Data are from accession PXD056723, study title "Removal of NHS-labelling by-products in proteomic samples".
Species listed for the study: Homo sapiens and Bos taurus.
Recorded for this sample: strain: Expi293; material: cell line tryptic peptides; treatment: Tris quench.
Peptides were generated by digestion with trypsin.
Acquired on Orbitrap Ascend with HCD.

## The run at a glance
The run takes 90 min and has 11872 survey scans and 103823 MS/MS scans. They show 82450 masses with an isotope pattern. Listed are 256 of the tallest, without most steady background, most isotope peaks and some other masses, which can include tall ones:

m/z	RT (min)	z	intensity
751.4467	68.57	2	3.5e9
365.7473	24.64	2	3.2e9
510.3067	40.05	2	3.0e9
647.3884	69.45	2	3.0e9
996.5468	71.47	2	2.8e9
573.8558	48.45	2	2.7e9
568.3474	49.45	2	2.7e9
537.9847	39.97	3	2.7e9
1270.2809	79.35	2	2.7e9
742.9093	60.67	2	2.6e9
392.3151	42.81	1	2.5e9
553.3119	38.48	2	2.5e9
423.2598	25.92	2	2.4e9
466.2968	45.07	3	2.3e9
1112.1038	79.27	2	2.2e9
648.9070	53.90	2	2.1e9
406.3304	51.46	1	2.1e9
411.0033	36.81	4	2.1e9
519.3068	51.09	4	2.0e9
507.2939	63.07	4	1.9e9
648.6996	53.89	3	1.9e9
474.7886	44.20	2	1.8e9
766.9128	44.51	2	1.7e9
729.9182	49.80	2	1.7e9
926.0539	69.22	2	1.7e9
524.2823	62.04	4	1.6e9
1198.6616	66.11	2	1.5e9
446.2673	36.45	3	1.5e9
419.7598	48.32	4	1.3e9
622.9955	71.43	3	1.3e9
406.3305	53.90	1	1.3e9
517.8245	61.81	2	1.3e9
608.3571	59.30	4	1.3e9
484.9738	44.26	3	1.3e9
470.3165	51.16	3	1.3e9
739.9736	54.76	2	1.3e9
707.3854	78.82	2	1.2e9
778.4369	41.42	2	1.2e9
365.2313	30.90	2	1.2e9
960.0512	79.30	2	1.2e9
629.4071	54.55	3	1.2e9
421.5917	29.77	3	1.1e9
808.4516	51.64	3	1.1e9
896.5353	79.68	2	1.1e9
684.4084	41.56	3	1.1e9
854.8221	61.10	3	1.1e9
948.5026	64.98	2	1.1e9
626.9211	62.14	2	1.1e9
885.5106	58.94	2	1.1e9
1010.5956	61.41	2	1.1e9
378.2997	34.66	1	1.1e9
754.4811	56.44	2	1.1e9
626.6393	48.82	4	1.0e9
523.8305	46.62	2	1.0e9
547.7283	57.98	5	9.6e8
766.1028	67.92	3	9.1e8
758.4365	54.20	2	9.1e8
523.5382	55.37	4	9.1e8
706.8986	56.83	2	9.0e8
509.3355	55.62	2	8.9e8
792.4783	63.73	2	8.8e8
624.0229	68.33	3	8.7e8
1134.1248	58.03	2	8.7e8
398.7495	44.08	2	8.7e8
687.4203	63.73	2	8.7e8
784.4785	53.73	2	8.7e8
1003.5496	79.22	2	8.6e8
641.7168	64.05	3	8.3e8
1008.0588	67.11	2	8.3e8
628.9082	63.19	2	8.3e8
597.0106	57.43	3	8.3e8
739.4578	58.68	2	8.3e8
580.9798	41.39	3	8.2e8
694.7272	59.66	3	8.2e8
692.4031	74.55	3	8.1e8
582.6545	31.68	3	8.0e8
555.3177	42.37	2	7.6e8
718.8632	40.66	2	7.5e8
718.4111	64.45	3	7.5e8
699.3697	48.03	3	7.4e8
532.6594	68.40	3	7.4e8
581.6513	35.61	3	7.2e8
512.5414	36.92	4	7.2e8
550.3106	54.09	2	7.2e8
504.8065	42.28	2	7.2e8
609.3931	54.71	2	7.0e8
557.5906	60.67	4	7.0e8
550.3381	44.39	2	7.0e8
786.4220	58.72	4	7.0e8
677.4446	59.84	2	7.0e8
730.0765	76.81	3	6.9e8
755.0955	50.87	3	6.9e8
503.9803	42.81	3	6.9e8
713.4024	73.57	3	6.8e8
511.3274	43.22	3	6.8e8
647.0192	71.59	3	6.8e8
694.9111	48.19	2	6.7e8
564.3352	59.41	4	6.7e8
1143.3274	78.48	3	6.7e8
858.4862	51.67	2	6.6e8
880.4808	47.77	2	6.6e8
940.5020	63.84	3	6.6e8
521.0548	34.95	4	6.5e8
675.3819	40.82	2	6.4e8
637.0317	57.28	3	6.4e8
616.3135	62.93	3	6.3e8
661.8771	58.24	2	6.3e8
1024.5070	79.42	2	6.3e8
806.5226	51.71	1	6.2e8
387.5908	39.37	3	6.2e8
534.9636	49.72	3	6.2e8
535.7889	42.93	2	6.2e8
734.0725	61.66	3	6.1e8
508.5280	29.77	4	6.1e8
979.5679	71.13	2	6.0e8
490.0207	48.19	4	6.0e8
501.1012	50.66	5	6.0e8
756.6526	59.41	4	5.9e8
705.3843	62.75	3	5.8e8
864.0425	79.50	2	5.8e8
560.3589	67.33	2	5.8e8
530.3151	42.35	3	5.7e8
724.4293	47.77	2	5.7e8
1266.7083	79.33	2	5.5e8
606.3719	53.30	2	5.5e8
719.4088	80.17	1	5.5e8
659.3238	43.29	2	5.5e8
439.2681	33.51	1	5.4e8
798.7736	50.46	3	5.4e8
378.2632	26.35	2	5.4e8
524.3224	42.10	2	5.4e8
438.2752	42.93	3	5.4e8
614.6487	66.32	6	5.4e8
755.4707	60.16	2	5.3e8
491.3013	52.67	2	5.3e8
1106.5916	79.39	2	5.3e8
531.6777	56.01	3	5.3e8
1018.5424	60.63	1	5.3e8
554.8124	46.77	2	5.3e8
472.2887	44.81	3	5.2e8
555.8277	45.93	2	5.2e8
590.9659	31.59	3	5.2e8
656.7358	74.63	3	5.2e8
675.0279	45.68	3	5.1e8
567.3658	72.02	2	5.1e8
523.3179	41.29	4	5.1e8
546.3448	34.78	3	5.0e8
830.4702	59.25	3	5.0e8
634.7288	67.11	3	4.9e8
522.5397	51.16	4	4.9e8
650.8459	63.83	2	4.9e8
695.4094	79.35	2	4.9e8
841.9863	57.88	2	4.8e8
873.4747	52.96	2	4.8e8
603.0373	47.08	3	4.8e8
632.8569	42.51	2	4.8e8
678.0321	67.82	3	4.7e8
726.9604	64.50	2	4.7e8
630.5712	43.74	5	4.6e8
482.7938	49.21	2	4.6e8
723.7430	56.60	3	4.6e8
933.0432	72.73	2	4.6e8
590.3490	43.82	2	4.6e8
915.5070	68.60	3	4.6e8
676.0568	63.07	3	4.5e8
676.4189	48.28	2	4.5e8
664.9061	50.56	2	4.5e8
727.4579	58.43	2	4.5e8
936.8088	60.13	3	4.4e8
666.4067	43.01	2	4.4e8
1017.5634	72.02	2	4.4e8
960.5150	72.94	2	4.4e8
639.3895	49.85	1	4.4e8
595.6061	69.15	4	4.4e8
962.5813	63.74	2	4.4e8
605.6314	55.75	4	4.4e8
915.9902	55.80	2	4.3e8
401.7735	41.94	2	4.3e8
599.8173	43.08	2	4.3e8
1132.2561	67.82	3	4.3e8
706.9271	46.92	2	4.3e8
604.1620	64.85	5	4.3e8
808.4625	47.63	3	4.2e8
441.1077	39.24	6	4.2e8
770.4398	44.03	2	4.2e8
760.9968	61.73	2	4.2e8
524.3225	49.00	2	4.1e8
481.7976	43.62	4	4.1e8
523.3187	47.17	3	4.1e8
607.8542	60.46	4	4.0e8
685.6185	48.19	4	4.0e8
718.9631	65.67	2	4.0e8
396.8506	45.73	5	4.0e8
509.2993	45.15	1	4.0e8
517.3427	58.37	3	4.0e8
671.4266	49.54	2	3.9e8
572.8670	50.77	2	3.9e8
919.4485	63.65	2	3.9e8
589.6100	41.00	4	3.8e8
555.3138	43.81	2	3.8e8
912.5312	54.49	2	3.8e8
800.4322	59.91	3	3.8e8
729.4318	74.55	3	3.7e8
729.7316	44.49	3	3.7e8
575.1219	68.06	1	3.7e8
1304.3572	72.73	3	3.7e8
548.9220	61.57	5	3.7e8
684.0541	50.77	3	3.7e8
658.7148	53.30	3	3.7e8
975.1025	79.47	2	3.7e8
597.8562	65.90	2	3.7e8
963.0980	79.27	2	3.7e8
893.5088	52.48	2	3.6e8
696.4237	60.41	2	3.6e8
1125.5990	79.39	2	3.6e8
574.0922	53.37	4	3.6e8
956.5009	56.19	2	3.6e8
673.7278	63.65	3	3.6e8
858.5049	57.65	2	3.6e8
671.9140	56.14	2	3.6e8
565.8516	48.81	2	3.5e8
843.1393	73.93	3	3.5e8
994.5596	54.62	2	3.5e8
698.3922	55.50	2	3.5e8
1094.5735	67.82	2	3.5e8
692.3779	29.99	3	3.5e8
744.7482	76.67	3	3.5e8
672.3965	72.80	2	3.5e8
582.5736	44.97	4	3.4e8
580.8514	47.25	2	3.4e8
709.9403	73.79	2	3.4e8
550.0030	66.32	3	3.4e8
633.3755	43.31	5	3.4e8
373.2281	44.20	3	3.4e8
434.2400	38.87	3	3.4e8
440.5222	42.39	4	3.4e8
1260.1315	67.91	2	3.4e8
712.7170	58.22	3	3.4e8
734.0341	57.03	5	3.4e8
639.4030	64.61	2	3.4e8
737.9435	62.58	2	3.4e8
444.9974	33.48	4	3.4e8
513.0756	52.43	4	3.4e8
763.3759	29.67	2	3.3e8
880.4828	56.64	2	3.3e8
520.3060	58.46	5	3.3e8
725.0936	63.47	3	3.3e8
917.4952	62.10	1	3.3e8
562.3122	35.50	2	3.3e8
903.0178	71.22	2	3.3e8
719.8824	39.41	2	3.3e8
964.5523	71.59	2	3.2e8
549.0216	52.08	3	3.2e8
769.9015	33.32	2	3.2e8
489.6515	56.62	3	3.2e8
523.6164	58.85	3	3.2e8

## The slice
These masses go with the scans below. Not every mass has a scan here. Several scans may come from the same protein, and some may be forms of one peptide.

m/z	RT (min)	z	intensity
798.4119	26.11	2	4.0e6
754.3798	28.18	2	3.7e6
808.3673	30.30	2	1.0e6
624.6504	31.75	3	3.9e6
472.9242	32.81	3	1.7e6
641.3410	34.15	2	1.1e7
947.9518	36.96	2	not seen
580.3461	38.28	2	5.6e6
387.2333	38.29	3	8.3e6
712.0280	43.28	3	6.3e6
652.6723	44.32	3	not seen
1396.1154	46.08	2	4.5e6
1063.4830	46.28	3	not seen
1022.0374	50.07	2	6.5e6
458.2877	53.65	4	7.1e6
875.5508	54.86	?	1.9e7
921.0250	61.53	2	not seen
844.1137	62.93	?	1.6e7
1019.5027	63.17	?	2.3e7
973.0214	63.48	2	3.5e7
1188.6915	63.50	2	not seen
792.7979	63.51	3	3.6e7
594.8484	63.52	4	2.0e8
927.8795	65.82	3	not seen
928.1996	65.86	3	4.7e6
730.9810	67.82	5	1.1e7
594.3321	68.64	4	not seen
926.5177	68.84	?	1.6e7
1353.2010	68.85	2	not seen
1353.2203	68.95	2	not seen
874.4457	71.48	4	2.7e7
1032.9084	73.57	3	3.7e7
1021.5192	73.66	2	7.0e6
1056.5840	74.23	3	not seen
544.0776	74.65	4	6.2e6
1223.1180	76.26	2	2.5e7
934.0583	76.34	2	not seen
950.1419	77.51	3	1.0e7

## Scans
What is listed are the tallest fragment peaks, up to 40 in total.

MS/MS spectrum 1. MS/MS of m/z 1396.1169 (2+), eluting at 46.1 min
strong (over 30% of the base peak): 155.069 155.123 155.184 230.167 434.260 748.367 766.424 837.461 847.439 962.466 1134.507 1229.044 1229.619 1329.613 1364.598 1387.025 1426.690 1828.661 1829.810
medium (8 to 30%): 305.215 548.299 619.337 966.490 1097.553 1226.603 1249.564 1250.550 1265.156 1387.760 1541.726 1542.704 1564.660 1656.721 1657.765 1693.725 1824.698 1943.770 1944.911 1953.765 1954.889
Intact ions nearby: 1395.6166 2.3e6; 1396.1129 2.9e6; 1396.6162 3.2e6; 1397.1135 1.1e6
Likeliest peptide: [+304.2071]-ENAEVDGDDDAEEMEAK[+304.2071]AED via the M+1 peak, near certain, 99%
Protein: Eukaryotic translation initiation factor 2 subunit 1 (EIF2S1, P05198)
Marked peaks:
mz,ion
305.215,whole tag
434.260,b1
548.299,b2
619.337,b3
748.367,b4
766.424,y4
837.461,y5
847.439,b5
962.466,b6
966.490,y6
1097.553,y7
1134.507,b8
1226.603,y8
1229.044,b17^2+
1249.564,b9
1364.598,b10
1426.690,y10
1541.726,y11
1564.660,b12
1656.721,y12
1693.725,b13
1943.770,y15
1953.765,b15

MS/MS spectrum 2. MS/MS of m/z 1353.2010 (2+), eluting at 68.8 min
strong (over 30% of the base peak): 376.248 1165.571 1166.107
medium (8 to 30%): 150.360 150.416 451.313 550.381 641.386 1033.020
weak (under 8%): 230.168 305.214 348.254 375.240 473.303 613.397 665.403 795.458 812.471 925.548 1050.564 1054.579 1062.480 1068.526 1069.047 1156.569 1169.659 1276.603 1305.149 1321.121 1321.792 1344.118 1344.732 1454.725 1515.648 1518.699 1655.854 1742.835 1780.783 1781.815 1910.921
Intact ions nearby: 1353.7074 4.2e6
Likeliest peptide: [+304.2071]-APPAPGPASGGSGEVDELFDVK[+304.2071], near certain, 99%
Protein: Coatomer subunit epsilon (COPE, O14579)
Marked peaks:
mz,ion
348.254,a1
376.248,b1
451.313,y1
473.303,b2
550.381,y2
641.386,b4
665.403,y3
795.458,b6
812.471,y4
925.548,y5
1033.020,y18^2+
1050.564,b9
1054.579,y6
1068.526,y19^2+
1156.569,y21-H2O^2+
1165.571,y21^2+
1454.725,y10
1655.854,y13
1742.835,y14
1910.921,y16

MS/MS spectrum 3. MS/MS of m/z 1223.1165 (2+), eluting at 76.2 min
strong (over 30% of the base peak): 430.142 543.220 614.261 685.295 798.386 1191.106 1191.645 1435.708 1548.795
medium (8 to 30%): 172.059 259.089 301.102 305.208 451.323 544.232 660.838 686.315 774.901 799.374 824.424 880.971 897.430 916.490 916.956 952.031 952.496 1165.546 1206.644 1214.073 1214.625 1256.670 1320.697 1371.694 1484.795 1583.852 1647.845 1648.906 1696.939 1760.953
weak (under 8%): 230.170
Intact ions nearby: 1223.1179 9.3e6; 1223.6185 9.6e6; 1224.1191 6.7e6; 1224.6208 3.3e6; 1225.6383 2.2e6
Likeliest peptide: not identified

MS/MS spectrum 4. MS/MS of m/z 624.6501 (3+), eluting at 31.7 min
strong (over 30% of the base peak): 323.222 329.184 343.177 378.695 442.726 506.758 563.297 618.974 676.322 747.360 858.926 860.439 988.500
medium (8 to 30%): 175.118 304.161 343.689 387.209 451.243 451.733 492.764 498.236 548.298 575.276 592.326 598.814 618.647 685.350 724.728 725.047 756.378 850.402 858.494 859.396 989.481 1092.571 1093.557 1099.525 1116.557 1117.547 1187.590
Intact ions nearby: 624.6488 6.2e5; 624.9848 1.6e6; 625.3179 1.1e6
Likeliest peptide: [+304.2071]-QDHAQQLATAAEER, near certain, 98%
Protein: Nuclear mitotic apparatus protein 1 (NUMA1, Q14980)
Marked peaks:
mz,ion
175.118,y1
304.161,y2
343.177,b3^2+
378.695,b4^2+
442.726,b5^2+
498.236,b6-NH3^2+
506.758,b6^2+
548.298,b2
563.297,b7^2+
575.276,y5
598.814,b8^2+
618.647,precursor-H2O^3+
618.974,precursor-NH3^3+
676.322,y6
685.350,b3
747.360,y7
756.378,b4
860.439,y8
988.500,y9
1099.525,y10-NH3
1116.557,y10
1187.590,y11

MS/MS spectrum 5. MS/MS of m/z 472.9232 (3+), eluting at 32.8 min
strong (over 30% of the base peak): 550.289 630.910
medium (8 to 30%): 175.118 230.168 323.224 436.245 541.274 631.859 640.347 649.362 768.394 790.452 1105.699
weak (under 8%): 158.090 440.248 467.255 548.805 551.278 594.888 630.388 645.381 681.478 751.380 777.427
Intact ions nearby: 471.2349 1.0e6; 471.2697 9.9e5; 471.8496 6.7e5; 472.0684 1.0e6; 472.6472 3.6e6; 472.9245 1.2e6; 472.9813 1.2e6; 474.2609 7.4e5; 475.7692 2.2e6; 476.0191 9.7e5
Likeliest peptide: [+304.2071]-MNVQVTQHR, near certain, 99%
Protein: Zinc finger protein 638 (ZNF638, Q14966)
Marked peaks:
mz,ion
158.090,y1-NH3
175.118,y1
436.245,b1
467.255,precursor-NH3^3+
541.274,y4
550.289,b2
640.347,y5
649.362,b3
751.380,y6-NH3
768.394,y6
777.427,b4

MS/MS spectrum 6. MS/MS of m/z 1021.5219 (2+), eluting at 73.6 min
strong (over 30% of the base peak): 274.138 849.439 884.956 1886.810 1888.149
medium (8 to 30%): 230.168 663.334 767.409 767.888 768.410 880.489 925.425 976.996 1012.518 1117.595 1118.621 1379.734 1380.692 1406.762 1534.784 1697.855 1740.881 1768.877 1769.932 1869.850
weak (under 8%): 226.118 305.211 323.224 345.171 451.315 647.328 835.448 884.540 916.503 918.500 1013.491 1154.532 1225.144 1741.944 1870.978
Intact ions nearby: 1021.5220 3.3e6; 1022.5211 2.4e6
Likeliest peptide: [+304.2071]-ENDFDRLVLQYAPSA, very likely, 90%
Protein: Coatomer subunit epsilon (COPE, O14579)
Marked peaks:
mz,ion
274.138,y3
305.211,whole tag
345.171,y4
647.328,b8^2+
663.334,b3
849.439,b11^2+
884.956,b12^2+
925.425,b5
976.996,b14^2+
1012.518,precursor-H2O^2+
1379.734,y12
1406.762,b9
1534.784,b10
1697.855,b11
1768.877,b12

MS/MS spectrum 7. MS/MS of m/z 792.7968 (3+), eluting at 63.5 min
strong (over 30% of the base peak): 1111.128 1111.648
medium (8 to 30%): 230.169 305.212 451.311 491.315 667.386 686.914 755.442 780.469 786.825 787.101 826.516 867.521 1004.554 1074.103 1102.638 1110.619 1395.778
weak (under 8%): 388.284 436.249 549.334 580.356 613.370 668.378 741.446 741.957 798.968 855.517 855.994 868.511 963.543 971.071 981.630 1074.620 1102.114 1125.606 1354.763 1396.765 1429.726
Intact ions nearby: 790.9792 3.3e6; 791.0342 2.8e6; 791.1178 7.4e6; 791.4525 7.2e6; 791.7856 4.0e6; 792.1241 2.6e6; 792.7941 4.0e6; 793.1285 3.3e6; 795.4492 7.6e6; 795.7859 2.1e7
Likeliest peptide: [+304.2071]-MIK[+304.2071]PFFHSLSEK[+304.2071], near certain, 99%
Protein: Thioredoxin (TXN, P10599)
Marked peaks:
mz,ion
305.212,whole tag
436.249,b1
451.311,y1
491.315,b3^2+
549.334,b2
580.356,y2
613.370,b5^2+
667.386,y3
686.914,b6^2+
755.442,b7^2+
780.469,y4
798.968,b8^2+
855.517,b9^2+
867.521,y5
963.543,b11^2+
971.071,y11^2+
981.630,b3
1004.554,y6
1395.778,y9

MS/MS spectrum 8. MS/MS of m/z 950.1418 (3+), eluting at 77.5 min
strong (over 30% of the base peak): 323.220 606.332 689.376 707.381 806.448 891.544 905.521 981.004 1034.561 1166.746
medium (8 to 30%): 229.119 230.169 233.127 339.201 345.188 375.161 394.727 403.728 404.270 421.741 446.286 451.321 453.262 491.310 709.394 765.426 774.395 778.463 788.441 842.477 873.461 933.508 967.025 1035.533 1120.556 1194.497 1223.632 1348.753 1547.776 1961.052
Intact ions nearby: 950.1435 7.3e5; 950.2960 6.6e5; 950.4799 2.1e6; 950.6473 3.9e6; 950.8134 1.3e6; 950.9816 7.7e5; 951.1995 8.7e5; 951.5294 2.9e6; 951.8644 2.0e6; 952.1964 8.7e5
Likeliest peptide: [+304.2071]-VSDTVVEPYNATLSIHQLVENTD, very likely, 90%
Protein: Tubulin beta-3 chain (TUBB3, Q13509)
Marked peaks:
mz,ion
375.161,int(PYN)
491.310,b2
606.332,b3
689.376,b4-H2O
707.381,b4
788.441,b5-H2O
806.448,b5
905.521,b6
1034.561,b7

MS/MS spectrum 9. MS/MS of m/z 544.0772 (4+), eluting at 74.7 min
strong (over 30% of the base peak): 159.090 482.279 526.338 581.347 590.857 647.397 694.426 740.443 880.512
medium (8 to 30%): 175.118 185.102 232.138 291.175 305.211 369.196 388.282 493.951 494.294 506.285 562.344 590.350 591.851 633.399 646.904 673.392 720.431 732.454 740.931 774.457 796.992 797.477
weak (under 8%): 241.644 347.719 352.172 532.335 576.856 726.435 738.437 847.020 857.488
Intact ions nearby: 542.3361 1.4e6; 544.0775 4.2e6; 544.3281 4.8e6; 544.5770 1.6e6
Likeliest peptide: [+304.2071]-NSLK[+304.2071]ELWLVIHGR, near certain, 99%
Protein: Cytochrome b5 type B (CYB5B, O43169)
Marked peaks:
mz,ion
159.090,imm(W)
175.118,y1
185.102,y3^2+
232.138,y2
241.644,y4^2+
291.175,y5^2+
305.211,whole tag
347.719,y6^2+
352.172,y3-NH3
369.196,y3
482.279,y4
506.285,b2
526.338,b4^2+
562.344,int(K[+304.2071]E)
581.347,y5
590.857,b5^2+
647.397,b6^2+
694.426,y6
740.443,b7^2+
880.512,y7

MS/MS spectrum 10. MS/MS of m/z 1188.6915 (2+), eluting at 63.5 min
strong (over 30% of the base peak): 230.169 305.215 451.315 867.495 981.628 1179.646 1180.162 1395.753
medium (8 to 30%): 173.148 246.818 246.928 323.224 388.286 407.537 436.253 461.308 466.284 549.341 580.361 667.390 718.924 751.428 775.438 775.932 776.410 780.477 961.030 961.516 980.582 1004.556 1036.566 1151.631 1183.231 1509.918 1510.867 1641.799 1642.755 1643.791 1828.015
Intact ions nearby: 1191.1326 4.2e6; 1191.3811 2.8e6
Same neutral mass as scan 7, at another charge and at about the same time. Recurring here: that scan's b2, b3, y1, y2, y3, y4, y6 and y9.
Likeliest peptide: [+304.2071]-MIK[+304.2071]PFFHSLSEK[+304.2071], near certain, 99%
Protein: Thioredoxin (TXN, P10599)
Marked peaks:
mz,ion
305.215,whole tag
436.253,b1
451.315,y1
549.341,b2
580.361,y2
667.390,y3
780.477,y4
867.495,y5
981.628,b3
1004.556,y6
1151.631,y7
1180.162,precursor-NH3^2+
1395.753,y9
1509.918,b7

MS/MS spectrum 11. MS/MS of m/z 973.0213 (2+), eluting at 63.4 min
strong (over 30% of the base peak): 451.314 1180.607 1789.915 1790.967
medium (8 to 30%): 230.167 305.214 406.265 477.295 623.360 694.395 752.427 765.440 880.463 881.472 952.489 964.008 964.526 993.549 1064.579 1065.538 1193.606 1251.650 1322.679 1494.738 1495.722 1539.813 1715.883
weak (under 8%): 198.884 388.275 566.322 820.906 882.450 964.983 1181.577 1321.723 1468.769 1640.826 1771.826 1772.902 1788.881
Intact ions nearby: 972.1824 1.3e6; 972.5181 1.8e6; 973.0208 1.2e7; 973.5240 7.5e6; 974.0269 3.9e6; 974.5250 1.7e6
Likeliest peptide: [+304.2071]-TAFQEALDAAGDK[+304.2071], near certain, 99%
Protein: Thioredoxin (TXN, P10599)
Marked peaks:
mz,ion
305.214,whole tag
406.265,b1
451.314,y1
477.295,b2
623.360,y3
694.395,y4
752.427,b4
765.440,y5
880.463,y6
881.472,b5
952.489,b6
964.008,precursor-H2O^2+
964.526,precursor-NH3^2+
993.549,y7
1064.579,y8
1180.607,b8
1193.606,y9
1251.650,b9
1322.679,b10
1468.769,y11
1494.738,b12
1539.813,y12

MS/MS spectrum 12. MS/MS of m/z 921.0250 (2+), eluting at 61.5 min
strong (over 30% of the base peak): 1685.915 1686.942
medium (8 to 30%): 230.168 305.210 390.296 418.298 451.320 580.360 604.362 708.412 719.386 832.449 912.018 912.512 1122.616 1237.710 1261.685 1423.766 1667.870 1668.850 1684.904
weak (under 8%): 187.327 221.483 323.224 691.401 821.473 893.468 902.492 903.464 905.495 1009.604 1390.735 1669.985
Likeliest peptide: [+304.2071]-LADDLSTLQEK[+304.2071], near certain, 99%
Protein: Nuclear mitotic apparatus protein 1 (NUMA1, Q14980)
Marked peaks:
mz,ion
390.296,a1
418.298,b1
451.320,y1
580.360,y2
604.362,b3
691.401,y3-NH3
708.412,y3
719.386,b4
912.018,precursor-H2O^2+
912.512,precursor-NH3^2+
1237.710,y8
1261.685,b9
1390.735,b10
1423.766,y10

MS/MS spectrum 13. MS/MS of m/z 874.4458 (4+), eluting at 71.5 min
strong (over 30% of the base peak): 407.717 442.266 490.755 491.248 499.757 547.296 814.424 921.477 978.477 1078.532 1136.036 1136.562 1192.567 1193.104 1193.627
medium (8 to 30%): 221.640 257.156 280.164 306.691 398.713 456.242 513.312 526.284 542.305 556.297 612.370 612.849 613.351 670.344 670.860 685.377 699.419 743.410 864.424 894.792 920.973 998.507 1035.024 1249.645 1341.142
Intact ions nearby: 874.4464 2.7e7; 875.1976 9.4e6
Likeliest peptide: [+304.2071]-HAVSDPSILDSLDLNEDEREVLINNINR, near certain, 99%
Protein: Eukaryotic translation initiation factor 2 subunit 1 (EIF2S1, P05198)
Marked peaks:
mz,ion
221.640,b1^2+
257.156,b2^2+
306.691,b3^2+
398.713,b5-H2O^2+
407.717,b5^2+
442.266,b1
456.242,b6^2+
490.755,b7-H2O^2+
499.757,b7^2+
513.312,b2
547.296,b8-H2O^2+
556.297,b8^2+
612.370,b3
612.849,b9^2+
613.351,b9^2+ isotope
670.344,b10^2+
685.377,y11^2+
699.419,b4
743.410,y6
814.424,b5
864.424,y14^2+
920.973,y15^2+
921.477,y15^2+ isotope
978.477,y16^2+
998.507,b7
1035.024,y17^2+
1078.532,y18^2+
1136.036,y19^2+
1192.567,y20^2+

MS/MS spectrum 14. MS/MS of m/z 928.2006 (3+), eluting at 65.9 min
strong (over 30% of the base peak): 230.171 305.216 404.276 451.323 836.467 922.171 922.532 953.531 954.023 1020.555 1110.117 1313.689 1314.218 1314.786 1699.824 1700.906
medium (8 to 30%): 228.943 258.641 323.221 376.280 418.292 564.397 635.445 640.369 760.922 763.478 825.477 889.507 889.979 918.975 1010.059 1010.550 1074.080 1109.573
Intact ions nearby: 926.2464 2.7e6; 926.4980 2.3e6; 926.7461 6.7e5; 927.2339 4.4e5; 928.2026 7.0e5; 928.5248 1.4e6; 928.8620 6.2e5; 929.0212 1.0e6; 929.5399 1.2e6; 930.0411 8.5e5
Likeliest peptide: [+304.2071]-VAQEK[+304.2071]DQLQ[+0.9840]EQLQALK[+304.2071], toss-up, 50%; [+304.2071]-VAQEK[+304.2071]DQ[+0.9840]LQEQLQALK[+304.2071], long shot, 30%; [+304.2071]-VAQEK[+304.2071]DQLQEQ[+0.9840]LQALK[+304.2071], long shot, 5%; [+304.2071]-VAQEK[+304.2071]DQLQEQLQ[+0.9840]ALK[+304.2071], long shot, 5%
Protein: Nuclear mitotic apparatus protein 1 (NUMA1, Q14980)
Marked peaks (top candidate):
mz,ion
376.280,a1
404.276,b1
451.323,y1
564.397,y2
635.445,y3
640.369,b6^2+
825.477,b9^2+
889.979,b10^2+
922.532,precursor-NH3^3+
954.023,b11^2+
1010.550,b12^2+
1110.117,b14^2+

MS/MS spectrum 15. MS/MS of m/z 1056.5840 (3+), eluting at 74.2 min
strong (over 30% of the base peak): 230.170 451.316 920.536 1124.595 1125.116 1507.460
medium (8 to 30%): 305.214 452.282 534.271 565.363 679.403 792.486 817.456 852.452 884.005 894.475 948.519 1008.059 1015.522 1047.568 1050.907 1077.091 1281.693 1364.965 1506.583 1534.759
Likeliest peptide: [+304.2071]-FINLQPSTLTDK[+304.2071]WYGESQK[+304.2071], very likely, 90%
Protein: Outer mitochondrial transmembrane helix translocase (ATAD1, Q8NBU5)
Marked peaks:
mz,ion
305.214,whole tag
451.316,y1
452.282,b1
565.363,b2
679.403,b3
792.486,b4
817.456,y8^2+
920.536,b5
1015.522,y6
1050.907,precursor-NH3^3+
1077.091,b13^2+
1124.595,y14^2+

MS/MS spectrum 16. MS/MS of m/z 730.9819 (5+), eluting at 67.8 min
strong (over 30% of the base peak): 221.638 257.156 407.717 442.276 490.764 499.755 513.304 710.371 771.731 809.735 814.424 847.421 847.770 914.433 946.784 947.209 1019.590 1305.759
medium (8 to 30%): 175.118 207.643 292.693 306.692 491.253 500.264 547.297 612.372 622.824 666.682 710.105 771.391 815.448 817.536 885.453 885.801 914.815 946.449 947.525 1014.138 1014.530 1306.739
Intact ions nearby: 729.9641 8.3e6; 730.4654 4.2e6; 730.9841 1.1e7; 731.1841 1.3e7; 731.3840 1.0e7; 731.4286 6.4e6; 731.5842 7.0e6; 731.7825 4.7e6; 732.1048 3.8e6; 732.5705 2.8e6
Compared with scan 13, this peptide measures about 156.12 Da heavier. Recurring here: that scan's b1^2+, b2, b2^2+, b3, b3^2+, b5, b5^2+ and b7^2+.
Likeliest peptide: [+304.2071]-HAVSDPSILDSLDLNEDEREVLINNINRR, very likely, 90%
Protein: Eukaryotic translation initiation factor 2 subunit 1 (EIF2S1, P05198)
Marked peaks:
mz,ion
175.118,y1
221.638,b1^2+
257.156,b2^2+
306.692,b3^2+
407.717,b5^2+
442.276,b1
490.764,b7-H2O^2+
499.755,b7^2+
513.304,b2
547.297,b8-H2O^2+
612.372,b3
771.391,y19^3+
771.731,y19^3+ isotope
809.735,y20^3+
814.424,b5
847.421,b20^3+
885.453,y14^2+

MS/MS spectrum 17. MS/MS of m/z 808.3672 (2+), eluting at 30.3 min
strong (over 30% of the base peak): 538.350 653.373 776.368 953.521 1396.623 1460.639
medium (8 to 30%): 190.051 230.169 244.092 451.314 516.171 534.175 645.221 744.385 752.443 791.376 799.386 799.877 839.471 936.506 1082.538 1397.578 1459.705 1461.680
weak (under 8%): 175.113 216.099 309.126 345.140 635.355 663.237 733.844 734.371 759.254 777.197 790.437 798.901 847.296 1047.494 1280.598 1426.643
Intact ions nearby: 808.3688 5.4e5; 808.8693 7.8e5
Likeliest peptide: [+42.0106]-M[+15.9949]ENTENSVDSK[+304.2071], near certain, 99%
Protein: Caspase-3 (CASP3, P42574)
Marked peaks:
mz,ion
190.051,b1
244.092,int(EN)
345.140,int(ENT)
451.314,y1
516.171,b4-H2O
534.175,b4
538.350,y2
635.355,y3-H2O
645.221,b5-H2O
653.373,y3
663.237,b5
752.443,y4
759.254,b6-H2O
776.368,precursor-CH4SO^2+
799.877,precursor-NH3^2+
839.471,y5
936.506,y6-NH3
953.521,y6
1082.538,y7
1280.598,y9-NH3

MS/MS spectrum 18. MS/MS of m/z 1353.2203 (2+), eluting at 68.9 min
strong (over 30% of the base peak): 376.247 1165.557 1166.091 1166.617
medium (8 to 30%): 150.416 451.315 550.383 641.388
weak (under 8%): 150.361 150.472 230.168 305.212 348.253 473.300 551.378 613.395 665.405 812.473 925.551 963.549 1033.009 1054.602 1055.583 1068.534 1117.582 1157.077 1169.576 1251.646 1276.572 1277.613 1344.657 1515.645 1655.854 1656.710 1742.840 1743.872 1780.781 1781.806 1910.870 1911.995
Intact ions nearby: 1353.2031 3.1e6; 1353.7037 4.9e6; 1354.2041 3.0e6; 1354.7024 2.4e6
Same precursor as scan 2 and at about the same time. The peaks in common include scan 2's y2, y3, y4, y5, y6, y14, y18^2+ and y19^2+.
Likeliest peptide: [+304.2071]-APPAPGPASGGSGEVDELFDVK[+304.2071], very likely, 90%
Protein: Coatomer subunit epsilon (COPE, O14579)
Marked peaks:
mz,ion
305.212,whole tag
348.253,a1
376.247,b1
451.315,y1
473.300,b2
550.383,y2
613.395,a4
641.388,b4
665.405,y3
812.473,y4
925.551,y5
963.549,b8
1033.009,y18^2+
1054.602,y6
1068.534,y19^2+
1157.077,y21-NH3^2+
1251.646,b12
1742.840,y14

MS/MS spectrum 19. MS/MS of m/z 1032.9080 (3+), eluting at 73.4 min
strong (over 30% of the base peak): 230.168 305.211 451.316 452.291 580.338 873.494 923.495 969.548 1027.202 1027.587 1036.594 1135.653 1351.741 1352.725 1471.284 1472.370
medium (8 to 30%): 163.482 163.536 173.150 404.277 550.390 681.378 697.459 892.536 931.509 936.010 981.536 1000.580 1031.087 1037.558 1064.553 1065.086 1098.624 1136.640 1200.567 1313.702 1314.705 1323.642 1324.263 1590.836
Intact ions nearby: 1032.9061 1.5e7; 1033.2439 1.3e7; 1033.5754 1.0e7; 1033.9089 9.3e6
Likeliest peptide: [+304.2071]-FGATLEIVTDK[+304.2071]SQEGSQFVK[+304.2071], near certain, 99%
Protein: Eukaryotic peptide chain release factor subunit 1 (ETF1, P62495)
Marked peaks:
mz,ion
451.316,y1
452.291,b1
550.390,y2
580.338,b3
681.378,b4
697.459,y3
873.494,y10^2+
892.536,b11^2+
981.536,y12^2+
1031.087,y13^2+
1036.594,b7
1098.624,y7
1135.653,b8
1136.640,b16^2+
1313.702,y9
1314.705,b19-H2O^2+
1351.741,b10

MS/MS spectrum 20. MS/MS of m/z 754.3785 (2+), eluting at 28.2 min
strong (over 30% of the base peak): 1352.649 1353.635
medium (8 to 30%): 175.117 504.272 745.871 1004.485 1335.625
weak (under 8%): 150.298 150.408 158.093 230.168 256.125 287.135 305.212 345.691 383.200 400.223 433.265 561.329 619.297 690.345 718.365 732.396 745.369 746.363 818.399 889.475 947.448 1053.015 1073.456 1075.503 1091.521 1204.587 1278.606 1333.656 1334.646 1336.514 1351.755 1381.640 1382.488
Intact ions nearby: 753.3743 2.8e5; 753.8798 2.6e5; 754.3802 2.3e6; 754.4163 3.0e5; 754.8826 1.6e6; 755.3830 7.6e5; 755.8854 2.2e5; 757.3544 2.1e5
Likeliest peptide: [+304.2071]-QQEQADSLER, near certain, 99%
Protein: Nuclear mitotic apparatus protein 1 (NUMA1, Q14980)
Marked peaks:
mz,ion
158.093,y1-NH3
175.117,y1
287.135,y2-NH3
305.212,whole tag
400.223,y3-NH3
433.265,b1
504.272,y4
561.329,b2
619.297,y5
690.345,y6
745.369,precursor-H2O^2+
745.871,precursor-NH3^2+
818.399,y7
889.475,b5
947.448,y8
1004.485,b6
1075.503,y9
1091.521,b7
1333.656,b9

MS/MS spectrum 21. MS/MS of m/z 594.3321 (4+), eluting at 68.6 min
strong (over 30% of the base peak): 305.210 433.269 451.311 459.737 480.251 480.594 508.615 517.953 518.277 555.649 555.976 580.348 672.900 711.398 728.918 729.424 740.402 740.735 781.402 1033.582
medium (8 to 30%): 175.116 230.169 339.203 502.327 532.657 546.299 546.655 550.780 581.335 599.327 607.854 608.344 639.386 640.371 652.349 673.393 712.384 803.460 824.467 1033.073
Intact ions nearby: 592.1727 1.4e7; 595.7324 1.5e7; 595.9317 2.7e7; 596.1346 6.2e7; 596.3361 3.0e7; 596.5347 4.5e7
Likeliest peptide: [+304.2071]-QYADK[+304.2071]LEFMHILTR via the M+1 peak, likely, 75%
Protein: Caspase-3 (CASP3, P42574), if the peptide is right
Marked peaks:
mz,ion
175.116,y1
305.210,whole tag
433.269,b1
502.327,y4
599.327,b5-NH3^2+
607.854,b5^2+
639.386,y5
728.918,b7^2+
729.424,b7^2+ isotope

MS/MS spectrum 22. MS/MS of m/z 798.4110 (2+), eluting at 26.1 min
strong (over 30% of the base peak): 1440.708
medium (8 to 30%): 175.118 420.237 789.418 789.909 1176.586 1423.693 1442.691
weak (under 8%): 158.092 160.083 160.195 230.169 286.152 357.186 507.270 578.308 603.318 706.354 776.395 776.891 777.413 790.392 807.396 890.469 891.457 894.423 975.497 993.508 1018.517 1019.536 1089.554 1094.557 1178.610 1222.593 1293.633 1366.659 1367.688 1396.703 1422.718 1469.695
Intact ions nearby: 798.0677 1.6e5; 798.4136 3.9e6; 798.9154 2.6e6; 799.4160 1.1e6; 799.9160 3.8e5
Likeliest peptide: [+304.2071]-DSAQTSVTQAQR, near certain, 99%
Protein: Nuclear mitotic apparatus protein 1 (NUMA1, Q14980)
Marked peaks:
mz,ion
158.092,y1-NH3
175.118,y1
286.152,y2-NH3
357.186,y3-NH3
420.237,b1
507.270,b2
578.308,b3
603.318,y5
706.354,b4
789.418,y7
789.909,precursor-NH3^2+
790.392,b5-NH3
890.469,y8
975.497,b7-H2O
993.508,b7
1018.517,y9
1089.554,y10
1094.557,b8
1176.586,y11
1293.633,b10

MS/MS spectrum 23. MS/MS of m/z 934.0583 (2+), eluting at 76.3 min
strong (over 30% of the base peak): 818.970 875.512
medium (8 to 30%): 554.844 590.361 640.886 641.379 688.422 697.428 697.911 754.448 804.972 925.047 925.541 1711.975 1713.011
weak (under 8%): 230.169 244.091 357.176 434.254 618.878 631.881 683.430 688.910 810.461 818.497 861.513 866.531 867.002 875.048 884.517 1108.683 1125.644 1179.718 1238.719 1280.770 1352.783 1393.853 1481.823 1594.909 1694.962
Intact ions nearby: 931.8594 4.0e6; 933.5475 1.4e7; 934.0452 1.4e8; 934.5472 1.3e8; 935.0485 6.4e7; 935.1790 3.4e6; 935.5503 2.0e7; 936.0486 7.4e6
Likeliest peptide: [+304.2071]-EK[+304.2071]LEATINELV, very likely, 90%
Protein: Thioredoxin (TXN, P10599)
Marked peaks:
mz,ion
244.091,int(NE)
357.176,int(INE)
434.254,b1
590.361,b5^2+
631.881,b6-H2O^2+
640.886,b6^2+
688.422,b7-H2O^2+
688.910,b7-NH3^2+
697.428,b7^2+
754.448,b8^2+
810.461,b9-NH3^2+
818.970,b9^2+
867.002,b10-NH3^2+
875.512,b10^2+
925.047,precursor-H2O^2+
925.541,precursor-NH3^2+
1108.683,b4
1179.718,b5
1280.770,b6
1393.853,b7

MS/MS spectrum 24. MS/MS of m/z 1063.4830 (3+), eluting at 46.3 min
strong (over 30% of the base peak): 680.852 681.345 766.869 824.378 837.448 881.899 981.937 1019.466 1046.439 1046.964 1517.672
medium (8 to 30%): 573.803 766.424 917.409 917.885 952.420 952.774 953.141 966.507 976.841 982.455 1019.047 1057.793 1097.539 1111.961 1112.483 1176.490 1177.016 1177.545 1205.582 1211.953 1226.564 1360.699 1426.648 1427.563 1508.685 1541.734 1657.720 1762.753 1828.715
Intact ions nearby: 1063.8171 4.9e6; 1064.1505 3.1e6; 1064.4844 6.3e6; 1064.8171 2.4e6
Likeliest peptide: [+304.2071]-LERENAEVDGDDDAEEMEAK[+304.2071]AED, near certain, 99%
Protein: Eukaryotic translation initiation factor 2 subunit 1 (EIF2S1, P05198)
Marked peaks:
mz,ion
573.803,b7^2+
680.852,b9^2+
766.424,y4
766.869,b11^2+
824.378,b12^2+
837.448,y5
881.899,b13^2+
917.409,b14^2+
966.507,y6
981.937,b15^2+
1046.439,b16^2+
1057.793,precursor-NH3^3+
1097.539,y7
1111.961,b17^2+
1176.490,b18^2+
1226.564,y8
1360.699,b9
1426.648,y10

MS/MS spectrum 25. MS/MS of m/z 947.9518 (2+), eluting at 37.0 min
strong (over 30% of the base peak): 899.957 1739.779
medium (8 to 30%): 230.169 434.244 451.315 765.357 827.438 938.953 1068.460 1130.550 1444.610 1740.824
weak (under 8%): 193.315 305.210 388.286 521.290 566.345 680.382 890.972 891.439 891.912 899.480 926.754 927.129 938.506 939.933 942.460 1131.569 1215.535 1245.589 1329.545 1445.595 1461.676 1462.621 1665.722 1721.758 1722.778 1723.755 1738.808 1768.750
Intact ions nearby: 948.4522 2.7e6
Likeliest peptide: [+304.2071]-ESEDSTDFNDK[+304.2071], near certain, 99%
Protein: Small ribosomal subunit protein uS2m (MRPS2, Q9Y399)
Marked peaks:
mz,ion
451.315,y1
521.290,b2
566.345,y2
680.382,y3
765.357,b4
938.953,precursor-H2O^2+
1068.460,b7
1130.550,y7
1215.535,b8
1245.589,y8
1444.610,b10
1461.676,y10

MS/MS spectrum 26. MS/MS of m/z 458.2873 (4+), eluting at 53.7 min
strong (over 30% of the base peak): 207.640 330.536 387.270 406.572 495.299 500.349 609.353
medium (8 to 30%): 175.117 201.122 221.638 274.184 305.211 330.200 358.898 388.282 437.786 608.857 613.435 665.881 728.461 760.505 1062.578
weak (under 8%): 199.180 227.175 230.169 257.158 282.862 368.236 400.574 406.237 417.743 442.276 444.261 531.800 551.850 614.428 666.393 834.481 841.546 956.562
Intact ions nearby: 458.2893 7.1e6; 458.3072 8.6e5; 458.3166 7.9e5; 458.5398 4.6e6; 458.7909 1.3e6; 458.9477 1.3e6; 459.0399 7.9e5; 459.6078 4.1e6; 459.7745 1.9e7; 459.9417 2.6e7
Likeliest peptide: [+304.2071]-HK[+304.2071]DIDILIVR, near certain, 99%
Protein: Isocitrate dehydrogenase [NAD] subunit gamma, mitochondrial (IDH3G, P51553)
Marked peaks:
mz,ion
175.117,y1
199.180,int(IL-CO)
221.638,b1^2+
227.175,int(IL)
257.158,y2-NH3
274.184,y2
305.211,whole tag
330.536,b3^3+
387.270,y3
406.572,b5^3+
437.786,b2^2+
444.261,b6^3+
495.299,b3^2+
500.349,y4
609.353,b5^2+
613.435,y5
728.461,y6
841.546,y7
956.562,y8

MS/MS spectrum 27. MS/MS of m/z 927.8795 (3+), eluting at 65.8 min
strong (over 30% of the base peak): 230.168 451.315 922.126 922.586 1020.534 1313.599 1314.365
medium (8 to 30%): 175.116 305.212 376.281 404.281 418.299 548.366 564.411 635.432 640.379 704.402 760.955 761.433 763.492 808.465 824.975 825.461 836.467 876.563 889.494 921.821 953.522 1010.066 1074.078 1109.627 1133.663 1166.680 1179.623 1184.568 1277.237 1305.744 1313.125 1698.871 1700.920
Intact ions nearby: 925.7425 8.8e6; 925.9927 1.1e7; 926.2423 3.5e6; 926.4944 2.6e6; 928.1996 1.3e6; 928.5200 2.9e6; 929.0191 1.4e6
Likeliest peptide: [+304.2071]-VAQEK[+304.2071]DQLQEQLQALK[+304.2071], very likely, 90%
Protein: Nuclear mitotic apparatus protein 1 (NUMA1, Q14980)
Marked peaks:
mz,ion
305.212,whole tag
376.281,a1
404.281,b1
451.315,y1
564.411,y2
635.432,y3
640.379,b6^2+
704.402,b7^2+
760.955,b8^2+
763.492,y4
824.975,b9^2+
876.563,y5
889.494,b10^2+
953.522,b11^2+
1010.066,b12^2+
1074.078,b13^2+
1109.627,b14^2+
1133.663,y7

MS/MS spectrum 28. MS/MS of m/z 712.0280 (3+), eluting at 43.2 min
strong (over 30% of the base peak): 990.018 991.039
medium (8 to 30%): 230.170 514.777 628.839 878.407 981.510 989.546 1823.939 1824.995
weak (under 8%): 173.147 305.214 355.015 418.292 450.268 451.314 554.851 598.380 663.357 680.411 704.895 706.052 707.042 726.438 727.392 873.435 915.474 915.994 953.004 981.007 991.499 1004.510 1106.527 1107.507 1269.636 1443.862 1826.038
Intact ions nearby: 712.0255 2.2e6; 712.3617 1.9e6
Likeliest peptide: no peptide assigned

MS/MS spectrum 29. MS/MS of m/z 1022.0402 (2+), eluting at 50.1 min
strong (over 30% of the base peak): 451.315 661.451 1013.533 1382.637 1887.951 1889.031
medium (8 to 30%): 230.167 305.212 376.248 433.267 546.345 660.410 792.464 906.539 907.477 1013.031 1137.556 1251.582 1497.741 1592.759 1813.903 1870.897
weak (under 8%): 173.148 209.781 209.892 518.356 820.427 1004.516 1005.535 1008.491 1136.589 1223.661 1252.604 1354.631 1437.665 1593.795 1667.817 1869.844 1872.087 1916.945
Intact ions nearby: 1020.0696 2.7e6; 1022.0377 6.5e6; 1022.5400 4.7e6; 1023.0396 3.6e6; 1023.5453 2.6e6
Likeliest peptide: [+304.2071]-AGLNC[+57.0215]STENMPIK[+304.2071], near certain, 99%
Protein: Eukaryotic translation initiation factor 2 subunit 1 (EIF2S1, P05198)
Marked peaks:
mz,ion
305.212,whole tag
376.248,b1
433.267,b2
451.315,y1
518.356,a3
546.345,b3
660.410,b4
661.451,y3
820.427,b5
906.539,y5
907.477,b6
1008.491,b7
1013.031,precursor-H2O^2+
1013.533,precursor-NH3^2+
1137.556,b8
1223.661,y8
1251.582,b9
1354.631,a10
1382.637,b10
1497.741,y10
1592.759,b12
1593.795,y11-NH3
1667.817,y12

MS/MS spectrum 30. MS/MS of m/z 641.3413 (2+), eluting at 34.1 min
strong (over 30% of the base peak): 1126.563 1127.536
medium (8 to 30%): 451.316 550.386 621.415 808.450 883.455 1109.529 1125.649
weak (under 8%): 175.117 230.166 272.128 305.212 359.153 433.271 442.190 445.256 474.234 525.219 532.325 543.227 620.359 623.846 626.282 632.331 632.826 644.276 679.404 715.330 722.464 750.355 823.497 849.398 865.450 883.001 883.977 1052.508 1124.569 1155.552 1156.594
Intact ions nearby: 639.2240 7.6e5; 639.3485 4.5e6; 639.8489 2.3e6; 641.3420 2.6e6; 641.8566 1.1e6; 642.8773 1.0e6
Likeliest peptide: [+304.2071]-QVFEGQNR, very likely, 90%
Protein: Protein ERGIC-53 (LMAN1, P49257)
Marked peaks:
mz,ion
175.117,y1
272.128,y2-NH3
305.212,whole tag
433.271,b1
474.234,y4
632.331,precursor-H2O^2+
632.826,precursor-NH3^2+
679.404,b3
750.355,y6
808.450,b4

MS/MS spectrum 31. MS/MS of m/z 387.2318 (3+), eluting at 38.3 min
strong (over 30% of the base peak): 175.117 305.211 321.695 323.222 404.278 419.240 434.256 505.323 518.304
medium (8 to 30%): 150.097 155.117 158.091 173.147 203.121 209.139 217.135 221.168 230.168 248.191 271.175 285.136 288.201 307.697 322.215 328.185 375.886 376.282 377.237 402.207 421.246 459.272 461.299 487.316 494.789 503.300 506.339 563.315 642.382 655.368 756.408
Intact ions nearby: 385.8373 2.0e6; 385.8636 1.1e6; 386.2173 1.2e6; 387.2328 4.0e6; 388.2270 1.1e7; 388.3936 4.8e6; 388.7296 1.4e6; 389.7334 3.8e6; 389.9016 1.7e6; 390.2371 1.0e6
Likeliest peptide: [+304.2071]-VTHVMIR, near certain, 99%
Protein: Tyrosine-protein phosphatase non-receptor type 11 (PTPN11, Q06124)
Marked peaks:
mz,ion
158.091,y1-NH3
175.117,y1
271.175,y2-NH3
288.201,y2
305.211,whole tag
321.695,b3^2+
328.185,y5^2+
376.282,a1
402.207,y3-NH3
404.278,b1
419.240,y3
487.316,b2-H2O
505.323,b2
518.304,y4
642.382,b3
655.368,y5
756.408,y6

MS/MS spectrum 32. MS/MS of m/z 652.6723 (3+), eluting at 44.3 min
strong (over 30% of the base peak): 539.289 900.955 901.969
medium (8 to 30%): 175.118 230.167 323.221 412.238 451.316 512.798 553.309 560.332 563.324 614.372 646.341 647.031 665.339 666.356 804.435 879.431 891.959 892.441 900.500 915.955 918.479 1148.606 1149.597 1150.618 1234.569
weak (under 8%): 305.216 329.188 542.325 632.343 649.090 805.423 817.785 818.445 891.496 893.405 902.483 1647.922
Likeliest peptide: [+304.2071]-SGTDVDAANLRETFR, toss-up, 60%
Protein: Caspase-3 (CASP3, P42574), if the peptide is right
Marked peaks:
mz,ion
175.118,y1
539.289,y9^2+
646.341,y11^2+
665.339,b4
804.435,y6-NH3
879.431,b6
918.479,y7-NH3

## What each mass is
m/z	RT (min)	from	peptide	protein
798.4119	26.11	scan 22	[+304.2071]-DSAQTSVTQAQR	NUMA1
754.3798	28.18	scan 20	[+304.2071]-QQEQADSLER	NUMA1
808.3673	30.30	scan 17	[+42.0106]-M[+15.9949]ENTENSVDSK[+304.2071]	CASP3
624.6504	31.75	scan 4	[+304.2071]-QDHAQQLATAAEER	NUMA1
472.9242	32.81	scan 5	[+304.2071]-MNVQVTQHR	ZNF638
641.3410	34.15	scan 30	[+304.2071]-QVFEGQNR	LMAN1
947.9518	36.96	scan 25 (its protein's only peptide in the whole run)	[+304.2071]-ESEDSTDFNDK[+304.2071]	MRPS2 (rests on one peptide)
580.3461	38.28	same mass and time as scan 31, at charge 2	[+304.2071]-VTHVMIR	PTPN11
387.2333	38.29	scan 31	[+304.2071]-VTHVMIR	PTPN11
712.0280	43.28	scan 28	unassigned	-
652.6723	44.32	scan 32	[+304.2071]-SGTDVDAANLRETFR (uncertain)	CASP3, if the peptide is right
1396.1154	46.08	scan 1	[+304.2071]-ENAEVDGDDDAEEMEAK[+304.2071]AED via the M+1 peak	EIF2S1
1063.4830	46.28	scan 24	[+304.2071]-LERENAEVDGDDDAEEMEAK[+304.2071]AED	EIF2S1
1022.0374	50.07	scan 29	[+304.2071]-AGLNC[+57.0215]STENMPIK[+304.2071]	EIF2S1
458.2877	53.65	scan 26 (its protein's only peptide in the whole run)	[+304.2071]-HK[+304.2071]DIDILIVR	IDH3G (rests on one peptide)
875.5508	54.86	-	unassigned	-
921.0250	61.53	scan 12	[+304.2071]-LADDLSTLQEK[+304.2071]	NUMA1
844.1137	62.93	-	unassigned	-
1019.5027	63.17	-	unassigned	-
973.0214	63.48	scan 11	[+304.2071]-TAFQEALDAAGDK[+304.2071]	TXN
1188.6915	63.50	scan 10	[+304.2071]-MIK[+304.2071]PFFHSLSEK[+304.2071]	TXN
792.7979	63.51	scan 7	[+304.2071]-MIK[+304.2071]PFFHSLSEK[+304.2071]	TXN
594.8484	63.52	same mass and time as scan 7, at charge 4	[+304.2071]-MIK[+304.2071]PFFHSLSEK[+304.2071]	TXN
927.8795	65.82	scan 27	[+304.2071]-VAQEK[+304.2071]DQLQEQLQALK[+304.2071]	NUMA1
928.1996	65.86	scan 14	[+304.2071]-VAQEK[+304.2071]DQLQ[+0.9840]EQLQALK[+304.2071] (site uncertain)	NUMA1
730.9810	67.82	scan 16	[+304.2071]-HAVSDPSILDSLDLNEDEREVLINNINRR	EIF2S1
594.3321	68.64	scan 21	[+304.2071]-QYADK[+304.2071]LEFMHILTR via the M+1 peak (uncertain)	CASP3, if the peptide is right
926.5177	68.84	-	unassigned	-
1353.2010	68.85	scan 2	[+304.2071]-APPAPGPASGGSGEVDELFDVK[+304.2071]	COPE
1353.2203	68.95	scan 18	[+304.2071]-APPAPGPASGGSGEVDELFDVK[+304.2071]	COPE
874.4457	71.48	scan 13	[+304.2071]-HAVSDPSILDSLDLNEDEREVLINNINR	EIF2S1
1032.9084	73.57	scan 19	[+304.2071]-FGATLEIVTDK[+304.2071]SQEGSQFVK[+304.2071]	ETF1
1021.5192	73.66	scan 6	[+304.2071]-ENDFDRLVLQYAPSA	COPE
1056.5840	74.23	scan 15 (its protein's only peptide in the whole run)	[+304.2071]-FINLQPSTLTDK[+304.2071]WYGESQK[+304.2071]	ATAD1 (rests on one peptide)
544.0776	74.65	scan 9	[+304.2071]-NSLK[+304.2071]ELWLVIHGR	CYB5B
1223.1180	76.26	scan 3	unassigned	-
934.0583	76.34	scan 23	[+304.2071]-EK[+304.2071]LEATINELV	TXN
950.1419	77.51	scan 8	[+304.2071]-VSDTVVEPYNATLSIHQLVENTD	TUBB3

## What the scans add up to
- Scans 1, 13, 16, 24 and 29: 5 peptides of Eukaryotic translation initiation factor 2 subunit 1 (EIF2S1, P05198). These scans cover residues 155-183, 214-226 and 293-315 of its 315 residues.
- Scans 2, 6 and 18: 2 peptides of Coatomer subunit epsilon (COPE, O14579). These scans cover residues 2-23 and 294-308 of its 308 residues.
- Scans 4, 12, 14, 20, 22 and 27: 5 peptides of Nuclear mitotic apparatus protein 1 (NUMA1, Q14980). These scans cover residues 579-592, 632-643, 693-708, 898-908 and 1139-1148 of its 2115 residues.
- Scans 7, 10, 11 and 23: 3 peptides of Thioredoxin (TXN, P10599). These scans cover residues 9-21, 37-48 and 95-105 of its 105 residues.